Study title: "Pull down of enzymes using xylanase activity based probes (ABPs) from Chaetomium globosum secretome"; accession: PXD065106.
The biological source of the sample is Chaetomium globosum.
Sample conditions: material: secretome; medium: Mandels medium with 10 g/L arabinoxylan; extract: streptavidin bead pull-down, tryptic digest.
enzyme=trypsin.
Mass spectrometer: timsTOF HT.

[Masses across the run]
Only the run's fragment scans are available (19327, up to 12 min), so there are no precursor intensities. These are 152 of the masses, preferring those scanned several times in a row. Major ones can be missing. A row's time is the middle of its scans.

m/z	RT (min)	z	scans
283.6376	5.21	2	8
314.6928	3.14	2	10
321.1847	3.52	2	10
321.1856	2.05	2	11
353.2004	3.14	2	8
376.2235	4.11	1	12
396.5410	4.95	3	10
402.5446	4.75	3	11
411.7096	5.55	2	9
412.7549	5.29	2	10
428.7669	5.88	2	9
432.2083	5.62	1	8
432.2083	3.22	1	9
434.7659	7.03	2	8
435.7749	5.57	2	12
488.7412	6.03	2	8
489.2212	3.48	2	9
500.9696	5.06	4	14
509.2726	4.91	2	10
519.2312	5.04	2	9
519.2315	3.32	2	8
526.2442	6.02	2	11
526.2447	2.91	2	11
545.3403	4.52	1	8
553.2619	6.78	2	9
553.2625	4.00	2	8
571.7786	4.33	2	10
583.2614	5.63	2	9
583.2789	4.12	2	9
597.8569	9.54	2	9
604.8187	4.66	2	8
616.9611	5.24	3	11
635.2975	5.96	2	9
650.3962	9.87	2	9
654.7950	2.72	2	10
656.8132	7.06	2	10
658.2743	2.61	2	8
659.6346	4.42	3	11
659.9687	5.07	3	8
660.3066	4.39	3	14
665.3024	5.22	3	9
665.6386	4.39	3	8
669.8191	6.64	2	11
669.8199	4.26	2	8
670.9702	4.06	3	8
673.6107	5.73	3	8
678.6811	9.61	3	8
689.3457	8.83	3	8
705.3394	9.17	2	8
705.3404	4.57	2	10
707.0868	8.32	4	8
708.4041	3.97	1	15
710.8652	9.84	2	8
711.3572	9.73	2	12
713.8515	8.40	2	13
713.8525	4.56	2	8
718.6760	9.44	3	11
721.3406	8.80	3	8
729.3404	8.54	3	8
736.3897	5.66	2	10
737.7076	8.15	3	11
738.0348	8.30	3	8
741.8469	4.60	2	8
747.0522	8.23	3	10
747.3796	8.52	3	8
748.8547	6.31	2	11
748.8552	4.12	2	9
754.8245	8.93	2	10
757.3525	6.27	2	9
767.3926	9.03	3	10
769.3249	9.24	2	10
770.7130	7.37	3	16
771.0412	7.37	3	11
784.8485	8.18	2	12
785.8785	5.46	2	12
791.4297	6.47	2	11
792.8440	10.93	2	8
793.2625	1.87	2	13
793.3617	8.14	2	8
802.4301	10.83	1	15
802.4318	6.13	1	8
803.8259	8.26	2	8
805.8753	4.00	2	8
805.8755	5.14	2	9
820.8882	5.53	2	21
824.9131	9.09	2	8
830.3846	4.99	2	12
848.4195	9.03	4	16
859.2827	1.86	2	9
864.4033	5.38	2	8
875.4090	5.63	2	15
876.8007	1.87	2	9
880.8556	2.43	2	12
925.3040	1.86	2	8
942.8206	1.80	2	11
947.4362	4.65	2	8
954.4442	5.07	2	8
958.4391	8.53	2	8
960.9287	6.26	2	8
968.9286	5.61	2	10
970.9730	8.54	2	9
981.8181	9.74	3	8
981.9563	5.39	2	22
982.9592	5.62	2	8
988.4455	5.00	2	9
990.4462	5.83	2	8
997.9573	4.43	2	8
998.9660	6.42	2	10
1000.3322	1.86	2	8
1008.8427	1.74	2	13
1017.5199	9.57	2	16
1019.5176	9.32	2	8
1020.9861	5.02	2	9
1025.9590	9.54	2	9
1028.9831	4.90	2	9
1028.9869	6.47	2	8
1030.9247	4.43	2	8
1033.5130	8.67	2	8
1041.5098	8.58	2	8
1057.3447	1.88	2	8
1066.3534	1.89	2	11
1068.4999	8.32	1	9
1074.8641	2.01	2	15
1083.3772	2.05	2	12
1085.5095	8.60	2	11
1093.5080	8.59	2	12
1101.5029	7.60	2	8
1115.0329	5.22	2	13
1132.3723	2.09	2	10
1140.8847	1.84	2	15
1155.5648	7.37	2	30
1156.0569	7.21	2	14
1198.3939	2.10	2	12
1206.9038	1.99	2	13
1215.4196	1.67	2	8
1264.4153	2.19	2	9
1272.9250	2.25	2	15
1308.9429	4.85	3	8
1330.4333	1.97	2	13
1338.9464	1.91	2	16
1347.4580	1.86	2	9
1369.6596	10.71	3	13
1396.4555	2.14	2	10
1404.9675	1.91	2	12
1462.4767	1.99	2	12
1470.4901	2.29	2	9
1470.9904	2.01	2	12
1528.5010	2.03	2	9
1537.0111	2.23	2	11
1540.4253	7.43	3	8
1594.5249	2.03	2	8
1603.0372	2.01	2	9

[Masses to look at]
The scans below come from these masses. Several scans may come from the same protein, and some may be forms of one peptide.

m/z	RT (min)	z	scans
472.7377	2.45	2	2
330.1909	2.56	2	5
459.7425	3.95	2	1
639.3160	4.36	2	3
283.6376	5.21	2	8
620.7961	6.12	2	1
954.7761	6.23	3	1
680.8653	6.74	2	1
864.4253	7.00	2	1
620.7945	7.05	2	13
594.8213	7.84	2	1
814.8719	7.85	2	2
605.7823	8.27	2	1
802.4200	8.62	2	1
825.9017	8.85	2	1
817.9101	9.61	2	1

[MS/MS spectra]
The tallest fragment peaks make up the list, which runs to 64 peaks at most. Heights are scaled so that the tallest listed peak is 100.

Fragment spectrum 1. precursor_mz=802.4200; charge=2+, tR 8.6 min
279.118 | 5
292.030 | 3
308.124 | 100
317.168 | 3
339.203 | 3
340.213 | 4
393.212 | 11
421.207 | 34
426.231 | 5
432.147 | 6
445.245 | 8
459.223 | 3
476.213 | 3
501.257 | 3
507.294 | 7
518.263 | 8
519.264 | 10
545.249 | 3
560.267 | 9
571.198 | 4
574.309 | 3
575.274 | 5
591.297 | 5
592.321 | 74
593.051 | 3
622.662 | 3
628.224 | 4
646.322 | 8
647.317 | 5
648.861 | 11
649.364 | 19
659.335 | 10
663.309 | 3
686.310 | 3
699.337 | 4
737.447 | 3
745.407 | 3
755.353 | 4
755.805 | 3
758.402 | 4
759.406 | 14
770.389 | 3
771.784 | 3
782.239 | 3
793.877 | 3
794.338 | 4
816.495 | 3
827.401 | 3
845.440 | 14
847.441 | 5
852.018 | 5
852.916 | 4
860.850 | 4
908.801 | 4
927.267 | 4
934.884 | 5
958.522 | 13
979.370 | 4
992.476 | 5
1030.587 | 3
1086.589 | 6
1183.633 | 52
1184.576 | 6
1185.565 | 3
Hits:
#1 SGYLPGALSVVDGSGPK	almost certain, 99%
Protein: Uncharacterized protein (CHGG_05665, Q2H6Q0)
Peak labels: 308.124 = b_3; 339.203 = LPGA internal; 393.212 = a_4; 421.207 = b_4; 445.245 = y_5; 518.263 = b_5; 560.267 = y_6; 575.274 = b_6; 592.321 = y_13++; 646.322 = b_7; 648.861 = y_14++; 659.335 = y_7; 758.402 = y_8; 759.406 = b_8; 845.440 = y_9; 958.522 = y_10; 1086.589 = y_12; 1183.633 = y_13

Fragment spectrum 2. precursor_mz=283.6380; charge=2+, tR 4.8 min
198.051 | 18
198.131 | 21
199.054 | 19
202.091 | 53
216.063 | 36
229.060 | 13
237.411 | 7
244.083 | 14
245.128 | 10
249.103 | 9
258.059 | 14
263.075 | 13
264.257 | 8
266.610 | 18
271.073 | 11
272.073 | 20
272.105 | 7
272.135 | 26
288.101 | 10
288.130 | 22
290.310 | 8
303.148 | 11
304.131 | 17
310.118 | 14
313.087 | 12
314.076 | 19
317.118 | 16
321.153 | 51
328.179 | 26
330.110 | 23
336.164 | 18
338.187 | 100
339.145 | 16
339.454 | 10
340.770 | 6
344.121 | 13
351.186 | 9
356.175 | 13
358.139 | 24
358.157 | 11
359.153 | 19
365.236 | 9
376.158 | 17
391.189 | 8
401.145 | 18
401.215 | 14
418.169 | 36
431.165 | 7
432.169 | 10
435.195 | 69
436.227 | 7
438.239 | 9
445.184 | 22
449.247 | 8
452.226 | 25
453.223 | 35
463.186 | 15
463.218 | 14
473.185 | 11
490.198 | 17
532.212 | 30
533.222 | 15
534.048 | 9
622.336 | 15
Hits: unassigned

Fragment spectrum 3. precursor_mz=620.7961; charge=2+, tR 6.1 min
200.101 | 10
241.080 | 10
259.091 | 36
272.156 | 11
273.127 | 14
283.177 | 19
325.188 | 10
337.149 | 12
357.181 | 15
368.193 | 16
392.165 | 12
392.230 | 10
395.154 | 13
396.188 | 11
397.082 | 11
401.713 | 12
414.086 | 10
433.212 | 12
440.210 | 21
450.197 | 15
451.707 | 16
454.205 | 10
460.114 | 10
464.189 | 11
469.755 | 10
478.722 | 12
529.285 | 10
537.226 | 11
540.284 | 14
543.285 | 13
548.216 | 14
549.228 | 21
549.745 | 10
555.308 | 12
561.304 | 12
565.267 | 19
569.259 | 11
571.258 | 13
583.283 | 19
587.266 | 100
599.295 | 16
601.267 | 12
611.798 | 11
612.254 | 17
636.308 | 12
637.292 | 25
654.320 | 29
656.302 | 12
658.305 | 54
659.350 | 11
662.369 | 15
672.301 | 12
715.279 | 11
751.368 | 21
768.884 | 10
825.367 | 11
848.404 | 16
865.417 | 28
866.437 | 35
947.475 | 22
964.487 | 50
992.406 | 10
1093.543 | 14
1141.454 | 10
Hits:
#1 GPVNSQAPGGVEE	almost certain, 99%
Protein: Uncharacterized protein (CHGG_08078, Q2GVC6)
Peak labels: 200.101 = QA internal; 259.091 = y_2-H2O; 368.193 = b_4; 565.267 = b_6-H2O; 569.259 = y_6-H2O; 583.283 = b_6; 587.266 = y_6; 636.308 = b_7-H2O; 637.292 = b_7-NH3; 654.320 = b_7; 658.305 = y_7; 751.368 = b_8; 865.417 = b_10; 964.487 = b_11

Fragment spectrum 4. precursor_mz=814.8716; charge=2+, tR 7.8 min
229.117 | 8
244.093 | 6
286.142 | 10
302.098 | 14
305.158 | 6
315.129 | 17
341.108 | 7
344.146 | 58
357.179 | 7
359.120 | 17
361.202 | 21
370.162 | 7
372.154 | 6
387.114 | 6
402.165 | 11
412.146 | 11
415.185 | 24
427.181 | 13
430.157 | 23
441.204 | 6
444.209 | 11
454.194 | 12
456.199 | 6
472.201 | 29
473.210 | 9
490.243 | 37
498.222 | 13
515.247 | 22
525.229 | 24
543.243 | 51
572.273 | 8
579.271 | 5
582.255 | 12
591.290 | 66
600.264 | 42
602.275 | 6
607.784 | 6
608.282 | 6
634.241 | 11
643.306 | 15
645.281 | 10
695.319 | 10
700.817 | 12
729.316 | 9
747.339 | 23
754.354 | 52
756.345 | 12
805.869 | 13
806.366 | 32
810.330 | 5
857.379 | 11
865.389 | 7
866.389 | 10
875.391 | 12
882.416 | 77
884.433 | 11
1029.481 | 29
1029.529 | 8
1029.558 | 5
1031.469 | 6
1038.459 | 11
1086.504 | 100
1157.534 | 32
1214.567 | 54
Hits:
#1 LDDAGAGFQYTEWR	almost certain, 98%
Protein: Uncharacterized protein (CHGG_08078, Q2GVC6)
Peak labels: 229.117 = b_2; 244.093 = DAG internal; 302.098 = DDA internal; 315.129 = DAGA internal; 344.146 = b_3; 359.120 = DDAG internal; 361.202 = y_2; 415.185 = b_4; 444.209 = a_5; 454.194 = b_5-H2O; 472.201 = b_5; 473.210 = y_3-NH3; 490.243 = y_3; 515.247 = y_7++; 525.229 = b_6-H2O; 543.243 = b_6; 572.273 = a_7; 579.271 = y_9++; 582.255 = b_7-H2O; 591.290 = y_4; 600.264 = b_7; 607.784 = y_10++; 608.282 = y_10++ iso1; 643.306 = y_11++; 700.817 = y_12++; 729.316 = b_8-H2O; 747.339 = b_8; 754.354 = y_5; 805.869 = p-H2O++; 806.366 = p-NH3++; 857.379 = b_9-H2O; 865.389 = y_6-NH3; 875.391 = b_9; 882.416 = y_6; 1029.481 = y_7; 1038.459 = b_10; 1086.504 = y_8; 1157.534 = y_9; 1214.567 = y_10

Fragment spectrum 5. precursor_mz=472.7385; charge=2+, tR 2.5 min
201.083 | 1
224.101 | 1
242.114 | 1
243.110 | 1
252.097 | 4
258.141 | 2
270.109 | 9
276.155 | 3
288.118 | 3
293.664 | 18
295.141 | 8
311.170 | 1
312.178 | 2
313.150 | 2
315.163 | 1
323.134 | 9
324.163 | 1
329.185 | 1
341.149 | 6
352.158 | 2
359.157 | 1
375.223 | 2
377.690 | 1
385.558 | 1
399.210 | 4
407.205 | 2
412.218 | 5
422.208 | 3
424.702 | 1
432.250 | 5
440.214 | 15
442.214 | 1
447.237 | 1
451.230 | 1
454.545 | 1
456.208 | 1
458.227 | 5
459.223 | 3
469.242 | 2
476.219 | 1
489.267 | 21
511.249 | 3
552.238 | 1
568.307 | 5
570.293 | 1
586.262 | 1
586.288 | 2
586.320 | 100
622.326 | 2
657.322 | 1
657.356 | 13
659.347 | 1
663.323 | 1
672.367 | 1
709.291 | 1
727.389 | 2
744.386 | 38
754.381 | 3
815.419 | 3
Hits:
#1 EASAPGGVEK	almost certain, 99%
Protein: Uncharacterized protein (CHGG_08078, Q2GVC6)
Peak labels: 201.083 = b_2; 258.141 = y_2-H2O; 270.109 = b_3-H2O; 276.155 = y_2; 288.118 = b_3; 293.664 = y_6++; 311.170 = PGGV internal; 313.150 = SAPG internal; 329.185 = y_7++; 341.149 = b_4-H2O; 359.157 = b_4; 375.223 = y_3; 399.210 = y_9-H2O++; 432.250 = y_4; 440.214 = PGGVE internal; 456.208 = b_5; 489.267 = y_5; 552.238 = b_7-H2O; 568.307 = y_6-H2O; 586.320 = y_6; 657.356 = y_7; 744.386 = y_8; 815.419 = y_9

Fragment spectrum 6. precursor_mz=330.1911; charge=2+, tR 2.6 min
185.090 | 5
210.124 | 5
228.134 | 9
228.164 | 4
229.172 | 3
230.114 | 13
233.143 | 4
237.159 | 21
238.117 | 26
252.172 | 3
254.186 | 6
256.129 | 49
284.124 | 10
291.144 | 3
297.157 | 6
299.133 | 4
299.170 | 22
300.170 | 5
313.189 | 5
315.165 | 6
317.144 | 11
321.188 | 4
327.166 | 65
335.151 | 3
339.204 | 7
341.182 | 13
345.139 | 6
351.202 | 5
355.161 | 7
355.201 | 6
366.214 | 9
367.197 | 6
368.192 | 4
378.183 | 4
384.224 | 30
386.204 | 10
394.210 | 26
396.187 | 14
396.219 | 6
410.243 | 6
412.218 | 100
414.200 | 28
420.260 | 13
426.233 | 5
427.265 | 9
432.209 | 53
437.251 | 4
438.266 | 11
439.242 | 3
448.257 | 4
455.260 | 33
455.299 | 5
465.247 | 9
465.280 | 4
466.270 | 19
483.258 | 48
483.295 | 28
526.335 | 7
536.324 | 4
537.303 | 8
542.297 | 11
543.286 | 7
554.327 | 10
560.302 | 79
Hits:
#1 VKPSAAS	almost certain, 99%
Protein: Streptavidin (P22629, Streptomyces avidinii), a common contaminant
Peak labels: 230.114 = y_3-H2O; 233.143 = b_5-H2O++; 238.117 = PSA-H2O internal; 256.129 = PSA internal; 313.189 = KPS internal; 317.144 = y_4-H2O; 321.188 = p-H2O++; 327.166 = PSAA internal; 335.151 = y_4; 384.224 = KPSA internal; 414.200 = y_5-H2O; 432.209 = y_5; 455.299 = a_5; 465.280 = b_5-H2O; 466.270 = b_5-NH3; 483.295 = b_5; 526.335 = a_6; 536.324 = b_6-H2O; 537.303 = b_6-NH3; 542.297 = y_6-H2O; 543.286 = y_6-NH3; 554.327 = b_6; 560.302 = y_6

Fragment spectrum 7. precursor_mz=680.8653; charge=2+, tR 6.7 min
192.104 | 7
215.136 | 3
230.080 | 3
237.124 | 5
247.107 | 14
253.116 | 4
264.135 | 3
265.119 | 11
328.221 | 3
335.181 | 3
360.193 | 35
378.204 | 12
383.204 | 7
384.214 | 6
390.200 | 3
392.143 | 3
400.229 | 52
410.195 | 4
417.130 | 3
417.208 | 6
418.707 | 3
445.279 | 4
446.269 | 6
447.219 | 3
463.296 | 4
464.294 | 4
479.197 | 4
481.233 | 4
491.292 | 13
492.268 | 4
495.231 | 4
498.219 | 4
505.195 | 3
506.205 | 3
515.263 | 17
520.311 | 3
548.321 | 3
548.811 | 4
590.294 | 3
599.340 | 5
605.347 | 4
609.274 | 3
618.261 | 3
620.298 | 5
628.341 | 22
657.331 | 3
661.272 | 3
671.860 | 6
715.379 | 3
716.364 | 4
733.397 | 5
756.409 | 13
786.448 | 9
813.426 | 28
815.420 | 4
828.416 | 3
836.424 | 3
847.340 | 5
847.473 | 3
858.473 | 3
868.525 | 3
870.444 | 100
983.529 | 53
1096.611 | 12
Hits:
#1 YTIIGGQIDPQR	almost certain, 99%
Protein: Uncharacterized protein (CHGG_05665, Q2H6Q0)
Peak labels: 237.124 = a_2; 247.107 = b_2-H2O; 265.119 = b_2; 360.193 = b_3-H2O; 378.204 = b_3; 383.204 = y_3-NH3; 400.229 = y_3; 463.296 = a_4; 491.292 = b_4; 492.268 = y_9++; 515.263 = y_4; 548.811 = y_10++; 599.340 = y_11++; 628.341 = y_5; 671.860 = p-H2O++; 715.379 = b_7-H2O; 716.364 = b_7-NH3; 733.397 = b_7; 756.409 = y_6; 813.426 = y_7; 870.444 = y_8; 983.529 = y_9; 1096.611 = y_10

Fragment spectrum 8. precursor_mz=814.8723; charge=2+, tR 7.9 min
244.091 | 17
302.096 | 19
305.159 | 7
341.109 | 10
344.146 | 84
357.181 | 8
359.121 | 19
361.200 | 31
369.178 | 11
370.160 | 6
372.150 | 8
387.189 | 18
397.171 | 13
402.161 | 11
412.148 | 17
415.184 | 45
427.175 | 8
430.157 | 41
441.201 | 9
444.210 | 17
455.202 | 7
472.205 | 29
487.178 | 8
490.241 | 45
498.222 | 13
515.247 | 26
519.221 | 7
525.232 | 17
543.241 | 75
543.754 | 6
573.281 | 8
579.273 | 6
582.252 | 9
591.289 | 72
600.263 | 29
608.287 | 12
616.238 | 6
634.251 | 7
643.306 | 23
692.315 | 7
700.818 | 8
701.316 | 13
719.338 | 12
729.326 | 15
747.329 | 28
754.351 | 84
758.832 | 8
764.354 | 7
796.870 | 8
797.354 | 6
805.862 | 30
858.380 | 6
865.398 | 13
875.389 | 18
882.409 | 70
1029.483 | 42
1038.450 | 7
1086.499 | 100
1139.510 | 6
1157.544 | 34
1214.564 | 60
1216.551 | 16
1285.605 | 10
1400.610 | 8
Same precursor as scan 4 and at about the same time. The peaks in common include that scan's y_7, y_7++, y_8, y_9, y_9++, y_10, y_11++ and y_12++.
Hits:
#1 LDDAGAGFQYTEWR	almost certain, 98%
Protein: Uncharacterized protein (CHGG_08078, Q2GVC6)
Peak labels: 244.091 = DAG internal; 344.146 = b_3; 359.121 = DDAG internal; 361.200 = y_2; 387.189 = a_4; 397.171 = b_4-H2O; 415.184 = b_4; 444.210 = a_5; 472.205 = b_5; 490.241 = y_3; 515.247 = y_7++; 525.232 = b_6-H2O; 543.241 = b_6; 543.754 = y_8++; 573.281 = y_4-H2O; 579.273 = y_9++; 582.252 = b_7-H2O; 591.289 = y_4; 600.263 = b_7; 643.306 = y_11++; 692.315 = y_12-NH3++; 700.818 = y_12++; 701.316 = y_12++ iso1; 719.338 = a_8; 729.326 = b_8-H2O; 747.329 = b_8; 754.351 = y_5; 805.862 = p-H2O++; 865.398 = y_6-NH3; 875.389 = b_9; 882.409 = y_6; 1029.483 = y_7; 1038.450 = b_10; 1086.499 = y_8; 1139.510 = b_11; 1157.544 = y_9; 1214.564 = y_10; 1285.605 = y_11; 1400.610 = y_12

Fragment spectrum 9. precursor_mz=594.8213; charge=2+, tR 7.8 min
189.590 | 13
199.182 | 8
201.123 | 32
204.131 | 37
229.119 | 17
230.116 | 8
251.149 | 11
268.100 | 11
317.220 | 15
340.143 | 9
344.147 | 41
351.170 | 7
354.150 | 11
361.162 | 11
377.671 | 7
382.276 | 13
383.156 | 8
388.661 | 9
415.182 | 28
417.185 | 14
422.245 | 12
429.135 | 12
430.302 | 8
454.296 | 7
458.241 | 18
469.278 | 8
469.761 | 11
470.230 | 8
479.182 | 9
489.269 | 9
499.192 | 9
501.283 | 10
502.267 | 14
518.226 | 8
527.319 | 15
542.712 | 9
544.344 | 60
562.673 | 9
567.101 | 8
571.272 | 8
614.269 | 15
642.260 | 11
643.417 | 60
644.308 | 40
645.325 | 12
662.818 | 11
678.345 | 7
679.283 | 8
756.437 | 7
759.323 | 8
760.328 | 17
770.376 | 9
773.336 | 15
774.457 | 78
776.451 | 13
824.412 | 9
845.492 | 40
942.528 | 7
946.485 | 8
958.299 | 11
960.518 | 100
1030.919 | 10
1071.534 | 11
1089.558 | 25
Hits:
#1 VEDAMVNLIGK	almost certain, 99%
Protein: NodB homology domain-containing protein (CHGG_02416, Q2HBI8)
Peak labels: 201.123 = a_2; 204.131 = y_2; 229.119 = b_2; 317.220 = y_3; 344.147 = b_3; 415.182 = b_4; 430.302 = y_4; 458.241 = MVNL internal; 527.319 = y_5-NH3; 544.344 = y_5; 643.417 = y_6; 759.323 = b_7; 774.457 = y_7; 845.492 = y_8; 960.518 = y_9; 1071.534 = y_10-H2O; 1089.558 = y_10

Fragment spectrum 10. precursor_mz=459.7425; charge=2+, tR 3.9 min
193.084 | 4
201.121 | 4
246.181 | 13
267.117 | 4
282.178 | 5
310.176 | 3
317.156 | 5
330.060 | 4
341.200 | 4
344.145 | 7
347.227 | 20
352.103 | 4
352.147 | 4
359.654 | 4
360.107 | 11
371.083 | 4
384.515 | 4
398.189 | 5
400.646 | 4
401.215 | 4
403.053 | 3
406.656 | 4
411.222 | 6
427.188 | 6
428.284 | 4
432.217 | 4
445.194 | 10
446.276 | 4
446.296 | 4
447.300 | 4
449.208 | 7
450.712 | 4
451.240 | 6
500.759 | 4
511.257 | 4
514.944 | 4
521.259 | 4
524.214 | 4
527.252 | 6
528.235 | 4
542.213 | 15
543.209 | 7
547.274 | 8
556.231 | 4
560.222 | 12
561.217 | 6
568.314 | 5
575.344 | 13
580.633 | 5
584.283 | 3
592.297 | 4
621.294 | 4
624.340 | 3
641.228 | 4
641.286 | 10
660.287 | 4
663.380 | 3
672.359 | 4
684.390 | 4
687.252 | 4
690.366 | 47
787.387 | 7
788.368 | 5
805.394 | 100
Hits:
#1 LDDTDLVK	almost certain, 99%
Protein: DUF6604 domain-containing protein (CHGG_09371, Q2GRN3)
Peak labels: 201.121 = a_2; 246.181 = y_2; 344.145 = b_3; 445.194 = b_4; 542.213 = b_5-H2O; 560.222 = b_5; 575.344 = y_5; 672.359 = y_6-H2O; 690.366 = y_6; 787.387 = y_7-H2O; 788.368 = y_7-NH3; 805.394 = y_7

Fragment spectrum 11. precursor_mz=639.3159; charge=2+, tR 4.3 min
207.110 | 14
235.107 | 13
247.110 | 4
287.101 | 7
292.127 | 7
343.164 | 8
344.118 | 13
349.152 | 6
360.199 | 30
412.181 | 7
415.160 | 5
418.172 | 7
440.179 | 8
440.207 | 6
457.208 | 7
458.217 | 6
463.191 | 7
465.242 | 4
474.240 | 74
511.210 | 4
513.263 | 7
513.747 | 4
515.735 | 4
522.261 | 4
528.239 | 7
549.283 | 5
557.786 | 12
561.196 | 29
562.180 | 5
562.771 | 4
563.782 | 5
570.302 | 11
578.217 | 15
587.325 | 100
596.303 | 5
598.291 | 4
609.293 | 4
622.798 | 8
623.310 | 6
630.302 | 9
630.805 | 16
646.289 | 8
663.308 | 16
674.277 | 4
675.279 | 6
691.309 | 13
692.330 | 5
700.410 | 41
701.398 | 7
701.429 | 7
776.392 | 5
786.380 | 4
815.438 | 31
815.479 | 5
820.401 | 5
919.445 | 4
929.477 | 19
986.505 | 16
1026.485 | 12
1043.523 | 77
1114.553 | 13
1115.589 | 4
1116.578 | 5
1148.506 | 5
Hits:
#1 YAGGNDIINGQR	almost certain, 99%
Protein: Uncharacterized protein (CHGG_08078, Q2GVC6)
Peak labels: 207.110 = a_2; 235.107 = b_2; 292.127 = b_3; 344.118 = GGND internal; 349.152 = b_4; 360.199 = y_3; 457.208 = y_4-NH3; 463.191 = b_5; 465.242 = y_8++; 474.240 = y_4; 513.263 = y_10-H2O++; 513.747 = y_10-NH3++; 522.261 = y_10++; 557.786 = y_11++; 561.196 = b_6-NH3; 570.302 = y_5-NH3; 578.217 = b_6; 587.325 = y_5; 630.302 = p-H2O++; 630.805 = p-NH3++; 663.308 = a_7; 674.277 = b_7-NH3; 691.309 = b_7; 700.410 = y_6; 786.380 = b_8-H2O; 815.438 = y_7; 929.477 = y_8; 986.505 = y_9; 1026.485 = y_10-NH3; 1043.523 = y_10; 1114.553 = y_11

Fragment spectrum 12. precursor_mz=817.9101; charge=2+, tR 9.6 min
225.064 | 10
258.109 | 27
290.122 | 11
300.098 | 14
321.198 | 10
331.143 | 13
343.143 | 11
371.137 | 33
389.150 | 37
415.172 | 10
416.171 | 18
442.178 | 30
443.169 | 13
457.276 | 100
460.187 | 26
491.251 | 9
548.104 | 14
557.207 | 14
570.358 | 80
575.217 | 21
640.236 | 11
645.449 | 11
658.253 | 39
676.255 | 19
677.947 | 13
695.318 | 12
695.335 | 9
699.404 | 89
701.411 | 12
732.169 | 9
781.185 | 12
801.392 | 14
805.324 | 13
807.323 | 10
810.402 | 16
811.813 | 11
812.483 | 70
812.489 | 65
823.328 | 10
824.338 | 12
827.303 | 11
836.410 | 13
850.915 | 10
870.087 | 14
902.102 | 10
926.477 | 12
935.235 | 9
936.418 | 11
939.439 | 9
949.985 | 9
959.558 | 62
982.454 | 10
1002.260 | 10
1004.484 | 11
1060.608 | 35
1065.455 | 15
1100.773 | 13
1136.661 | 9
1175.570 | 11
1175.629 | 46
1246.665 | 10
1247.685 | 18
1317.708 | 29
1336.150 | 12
Hits:
#1 EGMAADTFLELPGGVK	almost certain, 99%
Protein: Uncharacterized protein (CHGG_05665, Q2H6Q0)
Peak labels: 258.109 = AAD internal; 290.122 = a_3; 300.098 = b_3-H2O; 331.143 = GMAA internal; 371.137 = b_4-H2O; 389.150 = b_4; 442.178 = b_5-H2O; 457.276 = y_5; 460.187 = b_5; 491.251 = TFLE internal; 557.207 = b_6-H2O; 570.358 = y_6; 575.217 = b_6; 658.253 = b_7-H2O; 676.255 = b_7; 699.404 = y_7; 805.324 = b_8-H2O; 812.489 = y_8; 823.328 = b_8; 936.418 = b_9; 959.558 = y_9; 1060.608 = y_10; 1065.455 = b_10; 1175.629 = y_11; 1246.665 = y_12; 1317.708 = y_13

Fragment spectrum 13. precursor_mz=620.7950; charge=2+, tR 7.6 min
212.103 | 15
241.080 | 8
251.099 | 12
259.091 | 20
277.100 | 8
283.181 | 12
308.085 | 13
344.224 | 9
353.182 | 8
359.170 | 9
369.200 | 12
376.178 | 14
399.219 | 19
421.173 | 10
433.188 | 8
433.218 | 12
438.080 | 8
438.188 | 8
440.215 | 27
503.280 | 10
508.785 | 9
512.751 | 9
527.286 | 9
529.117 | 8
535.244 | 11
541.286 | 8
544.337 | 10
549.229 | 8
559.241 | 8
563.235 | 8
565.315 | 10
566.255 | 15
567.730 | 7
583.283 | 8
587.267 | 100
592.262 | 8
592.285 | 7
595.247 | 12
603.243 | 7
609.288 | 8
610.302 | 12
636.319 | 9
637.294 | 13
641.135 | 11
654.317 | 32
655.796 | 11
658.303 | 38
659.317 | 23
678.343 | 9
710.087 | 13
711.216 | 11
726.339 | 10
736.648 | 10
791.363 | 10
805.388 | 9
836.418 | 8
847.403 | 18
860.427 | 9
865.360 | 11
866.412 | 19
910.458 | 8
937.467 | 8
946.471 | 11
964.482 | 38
The same precursor as scan 3, but 2 min later. The peaks in common include that scan's b_6, b_7, b_11, y_6 and y_7.
Hits:
#1 GPVNSQAPGGVEE	highly likely, 90%
Protein: Uncharacterized protein (CHGG_08078, Q2GVC6)
Peak labels: 212.103 = PGG internal; 259.091 = y_2-H2O; 277.100 = y_2; 376.178 = y_3; 433.188 = y_4; 440.215 = PGGVE internal; 566.255 = b_6-NH3; 583.283 = b_6; 587.267 = y_6; 636.319 = b_7-H2O; 637.294 = b_7-NH3; 654.317 = b_7; 658.303 = y_7; 791.363 = b_9-NH3; 847.403 = b_10-H2O; 946.471 = b_11-H2O; 964.482 = b_11

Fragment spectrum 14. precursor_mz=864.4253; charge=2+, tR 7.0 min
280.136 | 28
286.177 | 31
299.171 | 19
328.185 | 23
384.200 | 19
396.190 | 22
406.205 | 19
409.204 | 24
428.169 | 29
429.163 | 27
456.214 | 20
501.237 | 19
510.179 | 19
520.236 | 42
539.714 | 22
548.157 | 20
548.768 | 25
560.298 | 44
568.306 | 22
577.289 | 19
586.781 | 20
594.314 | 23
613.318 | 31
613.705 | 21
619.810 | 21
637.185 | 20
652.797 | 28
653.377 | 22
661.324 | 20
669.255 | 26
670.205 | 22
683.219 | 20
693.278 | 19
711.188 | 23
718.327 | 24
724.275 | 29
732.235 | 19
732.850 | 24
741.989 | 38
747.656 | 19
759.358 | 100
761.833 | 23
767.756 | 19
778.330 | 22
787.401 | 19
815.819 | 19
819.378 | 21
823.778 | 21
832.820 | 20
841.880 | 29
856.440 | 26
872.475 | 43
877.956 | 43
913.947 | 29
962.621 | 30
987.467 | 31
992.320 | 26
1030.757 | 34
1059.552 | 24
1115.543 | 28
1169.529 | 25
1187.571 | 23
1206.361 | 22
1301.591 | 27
Hits:
#1 VDVLDAQDLPAADSNGK	highly likely, 90%
Protein: Tricalbin (CHGG_01856, Q2HD48)
Peak labels: 286.177 = a_3; 520.236 = y_5; 613.318 = b_6; 759.358 = y_8; 987.467 = y_10; 1115.543 = y_11; 1169.529 = y_12-NH3; 1301.591 = y_13

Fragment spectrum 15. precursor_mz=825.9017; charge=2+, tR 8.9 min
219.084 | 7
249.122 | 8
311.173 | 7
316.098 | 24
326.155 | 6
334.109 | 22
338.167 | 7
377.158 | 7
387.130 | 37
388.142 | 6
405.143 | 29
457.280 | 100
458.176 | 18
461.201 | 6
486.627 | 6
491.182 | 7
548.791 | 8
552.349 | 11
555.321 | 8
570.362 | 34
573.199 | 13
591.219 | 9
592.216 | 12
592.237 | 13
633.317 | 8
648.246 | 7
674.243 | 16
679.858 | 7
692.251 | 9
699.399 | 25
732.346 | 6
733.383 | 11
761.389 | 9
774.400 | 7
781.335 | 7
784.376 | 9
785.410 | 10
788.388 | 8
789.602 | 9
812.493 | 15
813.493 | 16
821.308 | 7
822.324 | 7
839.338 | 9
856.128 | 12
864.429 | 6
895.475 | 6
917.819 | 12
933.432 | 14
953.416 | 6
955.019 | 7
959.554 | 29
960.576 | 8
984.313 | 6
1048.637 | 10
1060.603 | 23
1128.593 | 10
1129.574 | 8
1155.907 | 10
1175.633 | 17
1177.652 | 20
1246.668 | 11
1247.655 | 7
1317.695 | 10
Compared with scan 12, the neutral mass is about 15.98 Da heavier. Recurring here: scan 12's y_6, y_7, y_8, y_9, y_10, y_11, y_12 and y_13. Shifted by that mass: scan 12's b_4 to 405.143, b_7 to 692.251.
Hits:
#1 EGM(+15.99)AADTFLELPGGVK	almost certain, 99%
Protein: Uncharacterized protein (CHGG_05665, Q2H6Q0)
Peak labels: 249.122 = TF internal; 311.173 = PGGV internal; 316.098 = b_3-H2O; 334.109 = b_3; 387.130 = b_4-H2O; 405.143 = b_4; 457.280 = y_5; 458.176 = b_5-H2O; 570.362 = y_6; 573.199 = b_6-H2O; 591.219 = b_6; 674.243 = b_7-H2O; 692.251 = b_7; 699.399 = y_7; 761.389 = y_15++; 812.493 = y_8; 813.493 = y_8 iso1; 821.308 = b_8-H2O; 839.338 = b_8; 959.554 = y_9; 1060.603 = y_10; 1175.633 = y_11; 1246.668 = y_12; 1317.695 = y_13

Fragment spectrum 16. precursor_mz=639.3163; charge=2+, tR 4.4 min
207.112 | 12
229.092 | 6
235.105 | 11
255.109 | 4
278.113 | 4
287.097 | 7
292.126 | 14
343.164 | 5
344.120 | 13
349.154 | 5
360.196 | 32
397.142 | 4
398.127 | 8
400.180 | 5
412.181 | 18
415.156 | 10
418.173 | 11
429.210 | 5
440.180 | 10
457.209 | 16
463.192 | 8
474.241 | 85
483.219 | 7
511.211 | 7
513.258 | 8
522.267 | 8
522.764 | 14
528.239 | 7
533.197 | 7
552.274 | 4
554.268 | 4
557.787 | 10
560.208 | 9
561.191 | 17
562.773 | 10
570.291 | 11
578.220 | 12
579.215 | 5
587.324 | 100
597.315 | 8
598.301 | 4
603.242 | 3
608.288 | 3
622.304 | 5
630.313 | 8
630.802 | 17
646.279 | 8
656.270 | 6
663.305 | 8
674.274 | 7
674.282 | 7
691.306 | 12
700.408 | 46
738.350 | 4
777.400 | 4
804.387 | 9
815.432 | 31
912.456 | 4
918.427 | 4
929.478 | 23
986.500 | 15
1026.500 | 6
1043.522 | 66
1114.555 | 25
Same precursor as scan 11 and at about the same time. Recurring here: scan 11's y_6, y_7, y_8, y_9, y_10, y_10++, y_11 and y_11++.
Hits:
#1 YAGGNDIINGQR	almost certain, 99%
Protein: Uncharacterized protein (CHGG_08078, Q2GVC6)
Peak labels: 207.112 = a_2; 229.092 = GGN internal; 235.105 = b_2; 287.097 = GND internal; 292.126 = b_3; 344.120 = GGND internal; 349.154 = b_4; 360.196 = y_3; 400.180 = GNDI internal; 457.209 = y_4-NH3; 463.192 = b_5; 474.241 = y_4; 513.258 = y_10-H2O++; 522.267 = y_10++; 557.787 = y_11++; 560.208 = b_6-H2O; 561.191 = b_6-NH3; 570.291 = y_5-NH3; 578.220 = b_6; 587.324 = y_5; 630.313 = p-H2O++; 630.802 = p-NH3++; 663.305 = a_7; 674.274 = b_7-NH3; 691.306 = b_7; 700.408 = y_6; 804.387 = b_8; 815.432 = y_7; 912.456 = y_8-NH3; 918.427 = b_9; 929.478 = y_8; 986.500 = y_9; 1026.500 = y_10-NH3; 1043.522 = y_10; 1114.555 = y_11

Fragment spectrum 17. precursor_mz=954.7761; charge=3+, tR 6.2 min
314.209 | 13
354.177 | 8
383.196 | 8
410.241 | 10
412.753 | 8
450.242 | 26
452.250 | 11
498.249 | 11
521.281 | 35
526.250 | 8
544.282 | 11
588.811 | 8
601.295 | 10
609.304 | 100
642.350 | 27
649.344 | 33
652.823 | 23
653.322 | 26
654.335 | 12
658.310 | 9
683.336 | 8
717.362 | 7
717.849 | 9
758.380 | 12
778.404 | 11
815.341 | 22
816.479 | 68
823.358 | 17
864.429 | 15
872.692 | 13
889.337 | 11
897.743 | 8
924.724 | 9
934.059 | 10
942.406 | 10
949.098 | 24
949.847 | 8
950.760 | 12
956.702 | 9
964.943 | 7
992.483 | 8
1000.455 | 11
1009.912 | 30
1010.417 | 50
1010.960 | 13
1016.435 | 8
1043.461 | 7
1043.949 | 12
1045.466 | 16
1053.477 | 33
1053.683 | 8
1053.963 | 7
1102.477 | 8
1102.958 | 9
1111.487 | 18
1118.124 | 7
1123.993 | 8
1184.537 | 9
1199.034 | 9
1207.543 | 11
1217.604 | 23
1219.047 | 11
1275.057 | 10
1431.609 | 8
Hits:
#1 VITNDVDSGDWNNQSPQQSQQAFQR	highly likely, 90%
Protein: NodB homology domain-containing protein (CHGG_02416, Q2HBI8)
Peak labels: 314.209 = b_3; 354.177 = PQQ internal; 410.241 = b_4-H2O; 450.242 = y_3; 521.281 = y_4; 526.250 = b_5-NH3; 609.304 = y_10++; 642.350 = b_6; 649.344 = y_5; 652.823 = y_11++; 653.322 = y_11++ iso1; 864.429 = y_7; 949.098 = p-NH3+++; 992.483 = y_8; 1016.435 = b_10; 1053.477 = y_18++; 1102.477 = y_19-NH3++; 1184.537 = b_11-H2O; 1217.604 = y_10; 1275.057 = y_22++

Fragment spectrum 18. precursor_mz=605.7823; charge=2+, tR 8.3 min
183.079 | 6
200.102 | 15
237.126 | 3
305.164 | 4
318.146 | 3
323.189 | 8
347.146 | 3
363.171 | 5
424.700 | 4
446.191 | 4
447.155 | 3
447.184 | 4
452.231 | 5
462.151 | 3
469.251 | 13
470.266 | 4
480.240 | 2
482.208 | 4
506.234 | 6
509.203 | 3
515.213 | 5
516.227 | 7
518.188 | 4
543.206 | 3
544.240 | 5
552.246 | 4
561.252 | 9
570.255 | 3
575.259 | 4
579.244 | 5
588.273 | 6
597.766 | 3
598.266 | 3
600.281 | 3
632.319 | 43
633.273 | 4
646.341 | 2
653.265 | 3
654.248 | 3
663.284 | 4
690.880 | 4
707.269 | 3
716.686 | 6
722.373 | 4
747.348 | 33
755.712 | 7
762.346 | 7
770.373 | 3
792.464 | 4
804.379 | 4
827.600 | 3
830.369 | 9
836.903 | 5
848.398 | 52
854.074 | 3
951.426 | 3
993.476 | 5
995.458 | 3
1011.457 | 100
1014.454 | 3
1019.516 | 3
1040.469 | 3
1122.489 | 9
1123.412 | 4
Hits:
#1 AQYTDYFFR	almost certain, 99%
Protein: Uncharacterized protein (CHGG_08078, Q2GVC6)
Peak labels: 183.079 = b_2-NH3; 200.102 = b_2; 305.164 = y_2-NH3; 363.171 = b_3; 424.700 = y_6++; 447.184 = b_4-NH3; 452.231 = y_3-NH3; 469.251 = y_3; 506.234 = y_7++; 543.206 = YTDY internal; 561.252 = y_8-H2O++; 570.255 = y_8++; 579.244 = b_5; 632.319 = y_4; 747.348 = y_5; 830.369 = y_6-H2O; 848.398 = y_6; 1011.457 = y_7; 1122.489 = y_8-NH3

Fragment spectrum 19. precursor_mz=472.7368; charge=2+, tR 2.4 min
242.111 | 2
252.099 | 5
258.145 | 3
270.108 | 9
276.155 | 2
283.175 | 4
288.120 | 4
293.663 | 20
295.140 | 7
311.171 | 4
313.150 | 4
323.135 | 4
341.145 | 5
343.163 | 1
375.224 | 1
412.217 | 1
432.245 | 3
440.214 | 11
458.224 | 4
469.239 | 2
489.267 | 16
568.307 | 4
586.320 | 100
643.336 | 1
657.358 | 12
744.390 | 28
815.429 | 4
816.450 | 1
Same precursor as scan 5 and at about the same time. The peaks in common include scan 5's y_3, y_4, y_5, y_6, y_6++, y_7, y_8 and y_9.
Hits:
#1 EASAPGGVEK	almost certain, 99%
Protein: Uncharacterized protein (CHGG_08078, Q2GVC6)
Peak labels: 258.145 = y_2-H2O; 270.108 = b_3-H2O; 276.155 = y_2; 288.120 = b_3; 293.663 = y_6++; 311.171 = PGGV internal; 313.150 = SAPG internal; 341.145 = b_4-H2O; 343.163 = GGVE internal; 375.224 = y_3; 432.245 = y_4; 440.214 = PGGVE internal; 489.267 = y_5; 568.307 = y_6-H2O; 586.320 = y_6; 657.358 = y_7; 744.390 = y_8; 815.429 = y_9

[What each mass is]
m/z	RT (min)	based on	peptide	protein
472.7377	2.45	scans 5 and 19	EASAPGGVEK	Uncharacterized protein (Q2GVC6)
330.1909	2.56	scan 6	VKPSAAS	Streptavidin (P22629) of Streptomyces avidinii, a contaminant
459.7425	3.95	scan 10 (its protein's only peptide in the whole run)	LDDTDLVK	DUF6604 domain-containing protein (Q2GRN3) (rests on one peptide)
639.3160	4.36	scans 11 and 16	YAGGNDIINGQR	Uncharacterized protein (Q2GVC6)
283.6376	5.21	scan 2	unknown	-
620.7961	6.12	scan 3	GPVNSQAPGGVEE	Uncharacterized protein (Q2GVC6)
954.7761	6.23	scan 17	VITNDVDSGDWNNQSPQQSQQAFQR	NodB homology domain-containing protein (Q2HBI8)
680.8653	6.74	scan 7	YTIIGGQIDPQR	Uncharacterized protein (Q2H6Q0)
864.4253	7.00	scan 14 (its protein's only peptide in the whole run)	VDVLDAQDLPAADSNGK	Tricalbin (Q2HD48) (rests on one peptide)
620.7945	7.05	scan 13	GPVNSQAPGGVEE	Uncharacterized protein (Q2GVC6)
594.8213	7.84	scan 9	VEDAMVNLIGK	NodB homology domain-containing protein (Q2HBI8)
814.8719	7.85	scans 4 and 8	LDDAGAGFQYTEWR	Uncharacterized protein (Q2GVC6)
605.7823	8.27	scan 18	AQYTDYFFR	Uncharacterized protein (Q2GVC6)
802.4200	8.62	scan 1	SGYLPGALSVVDGSGPK	Uncharacterized protein (Q2H6Q0)
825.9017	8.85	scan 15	EGM(+15.99)AADTFLELPGGVK	Uncharacterized protein (Q2H6Q0)
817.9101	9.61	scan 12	EGMAADTFLELPGGVK	Uncharacterized protein (Q2H6Q0)

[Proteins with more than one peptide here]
- Scans 1, 7, 12 and 15: 3 peptides of Uncharacterized protein (CHGG_05665, Q2H6Q0). These scans cover residues 41-52, 219-235 and 430-445 of its 514 residues.
- Scans 3, 4, 5, 8, 11, 13, 16, 18 and 19: 5 peptides of Uncharacterized protein (CHGG_08078, Q2GVC6). These scans cover residues 19-39, 116-129, 157-166 and 199-211 of its 211 residues.
- Scans 9 and 17: 2 peptides of NodB homology domain-containing protein (CHGG_02416, Q2HBI8). These scans cover residues 51-61 and 88-112 of its 177 residues.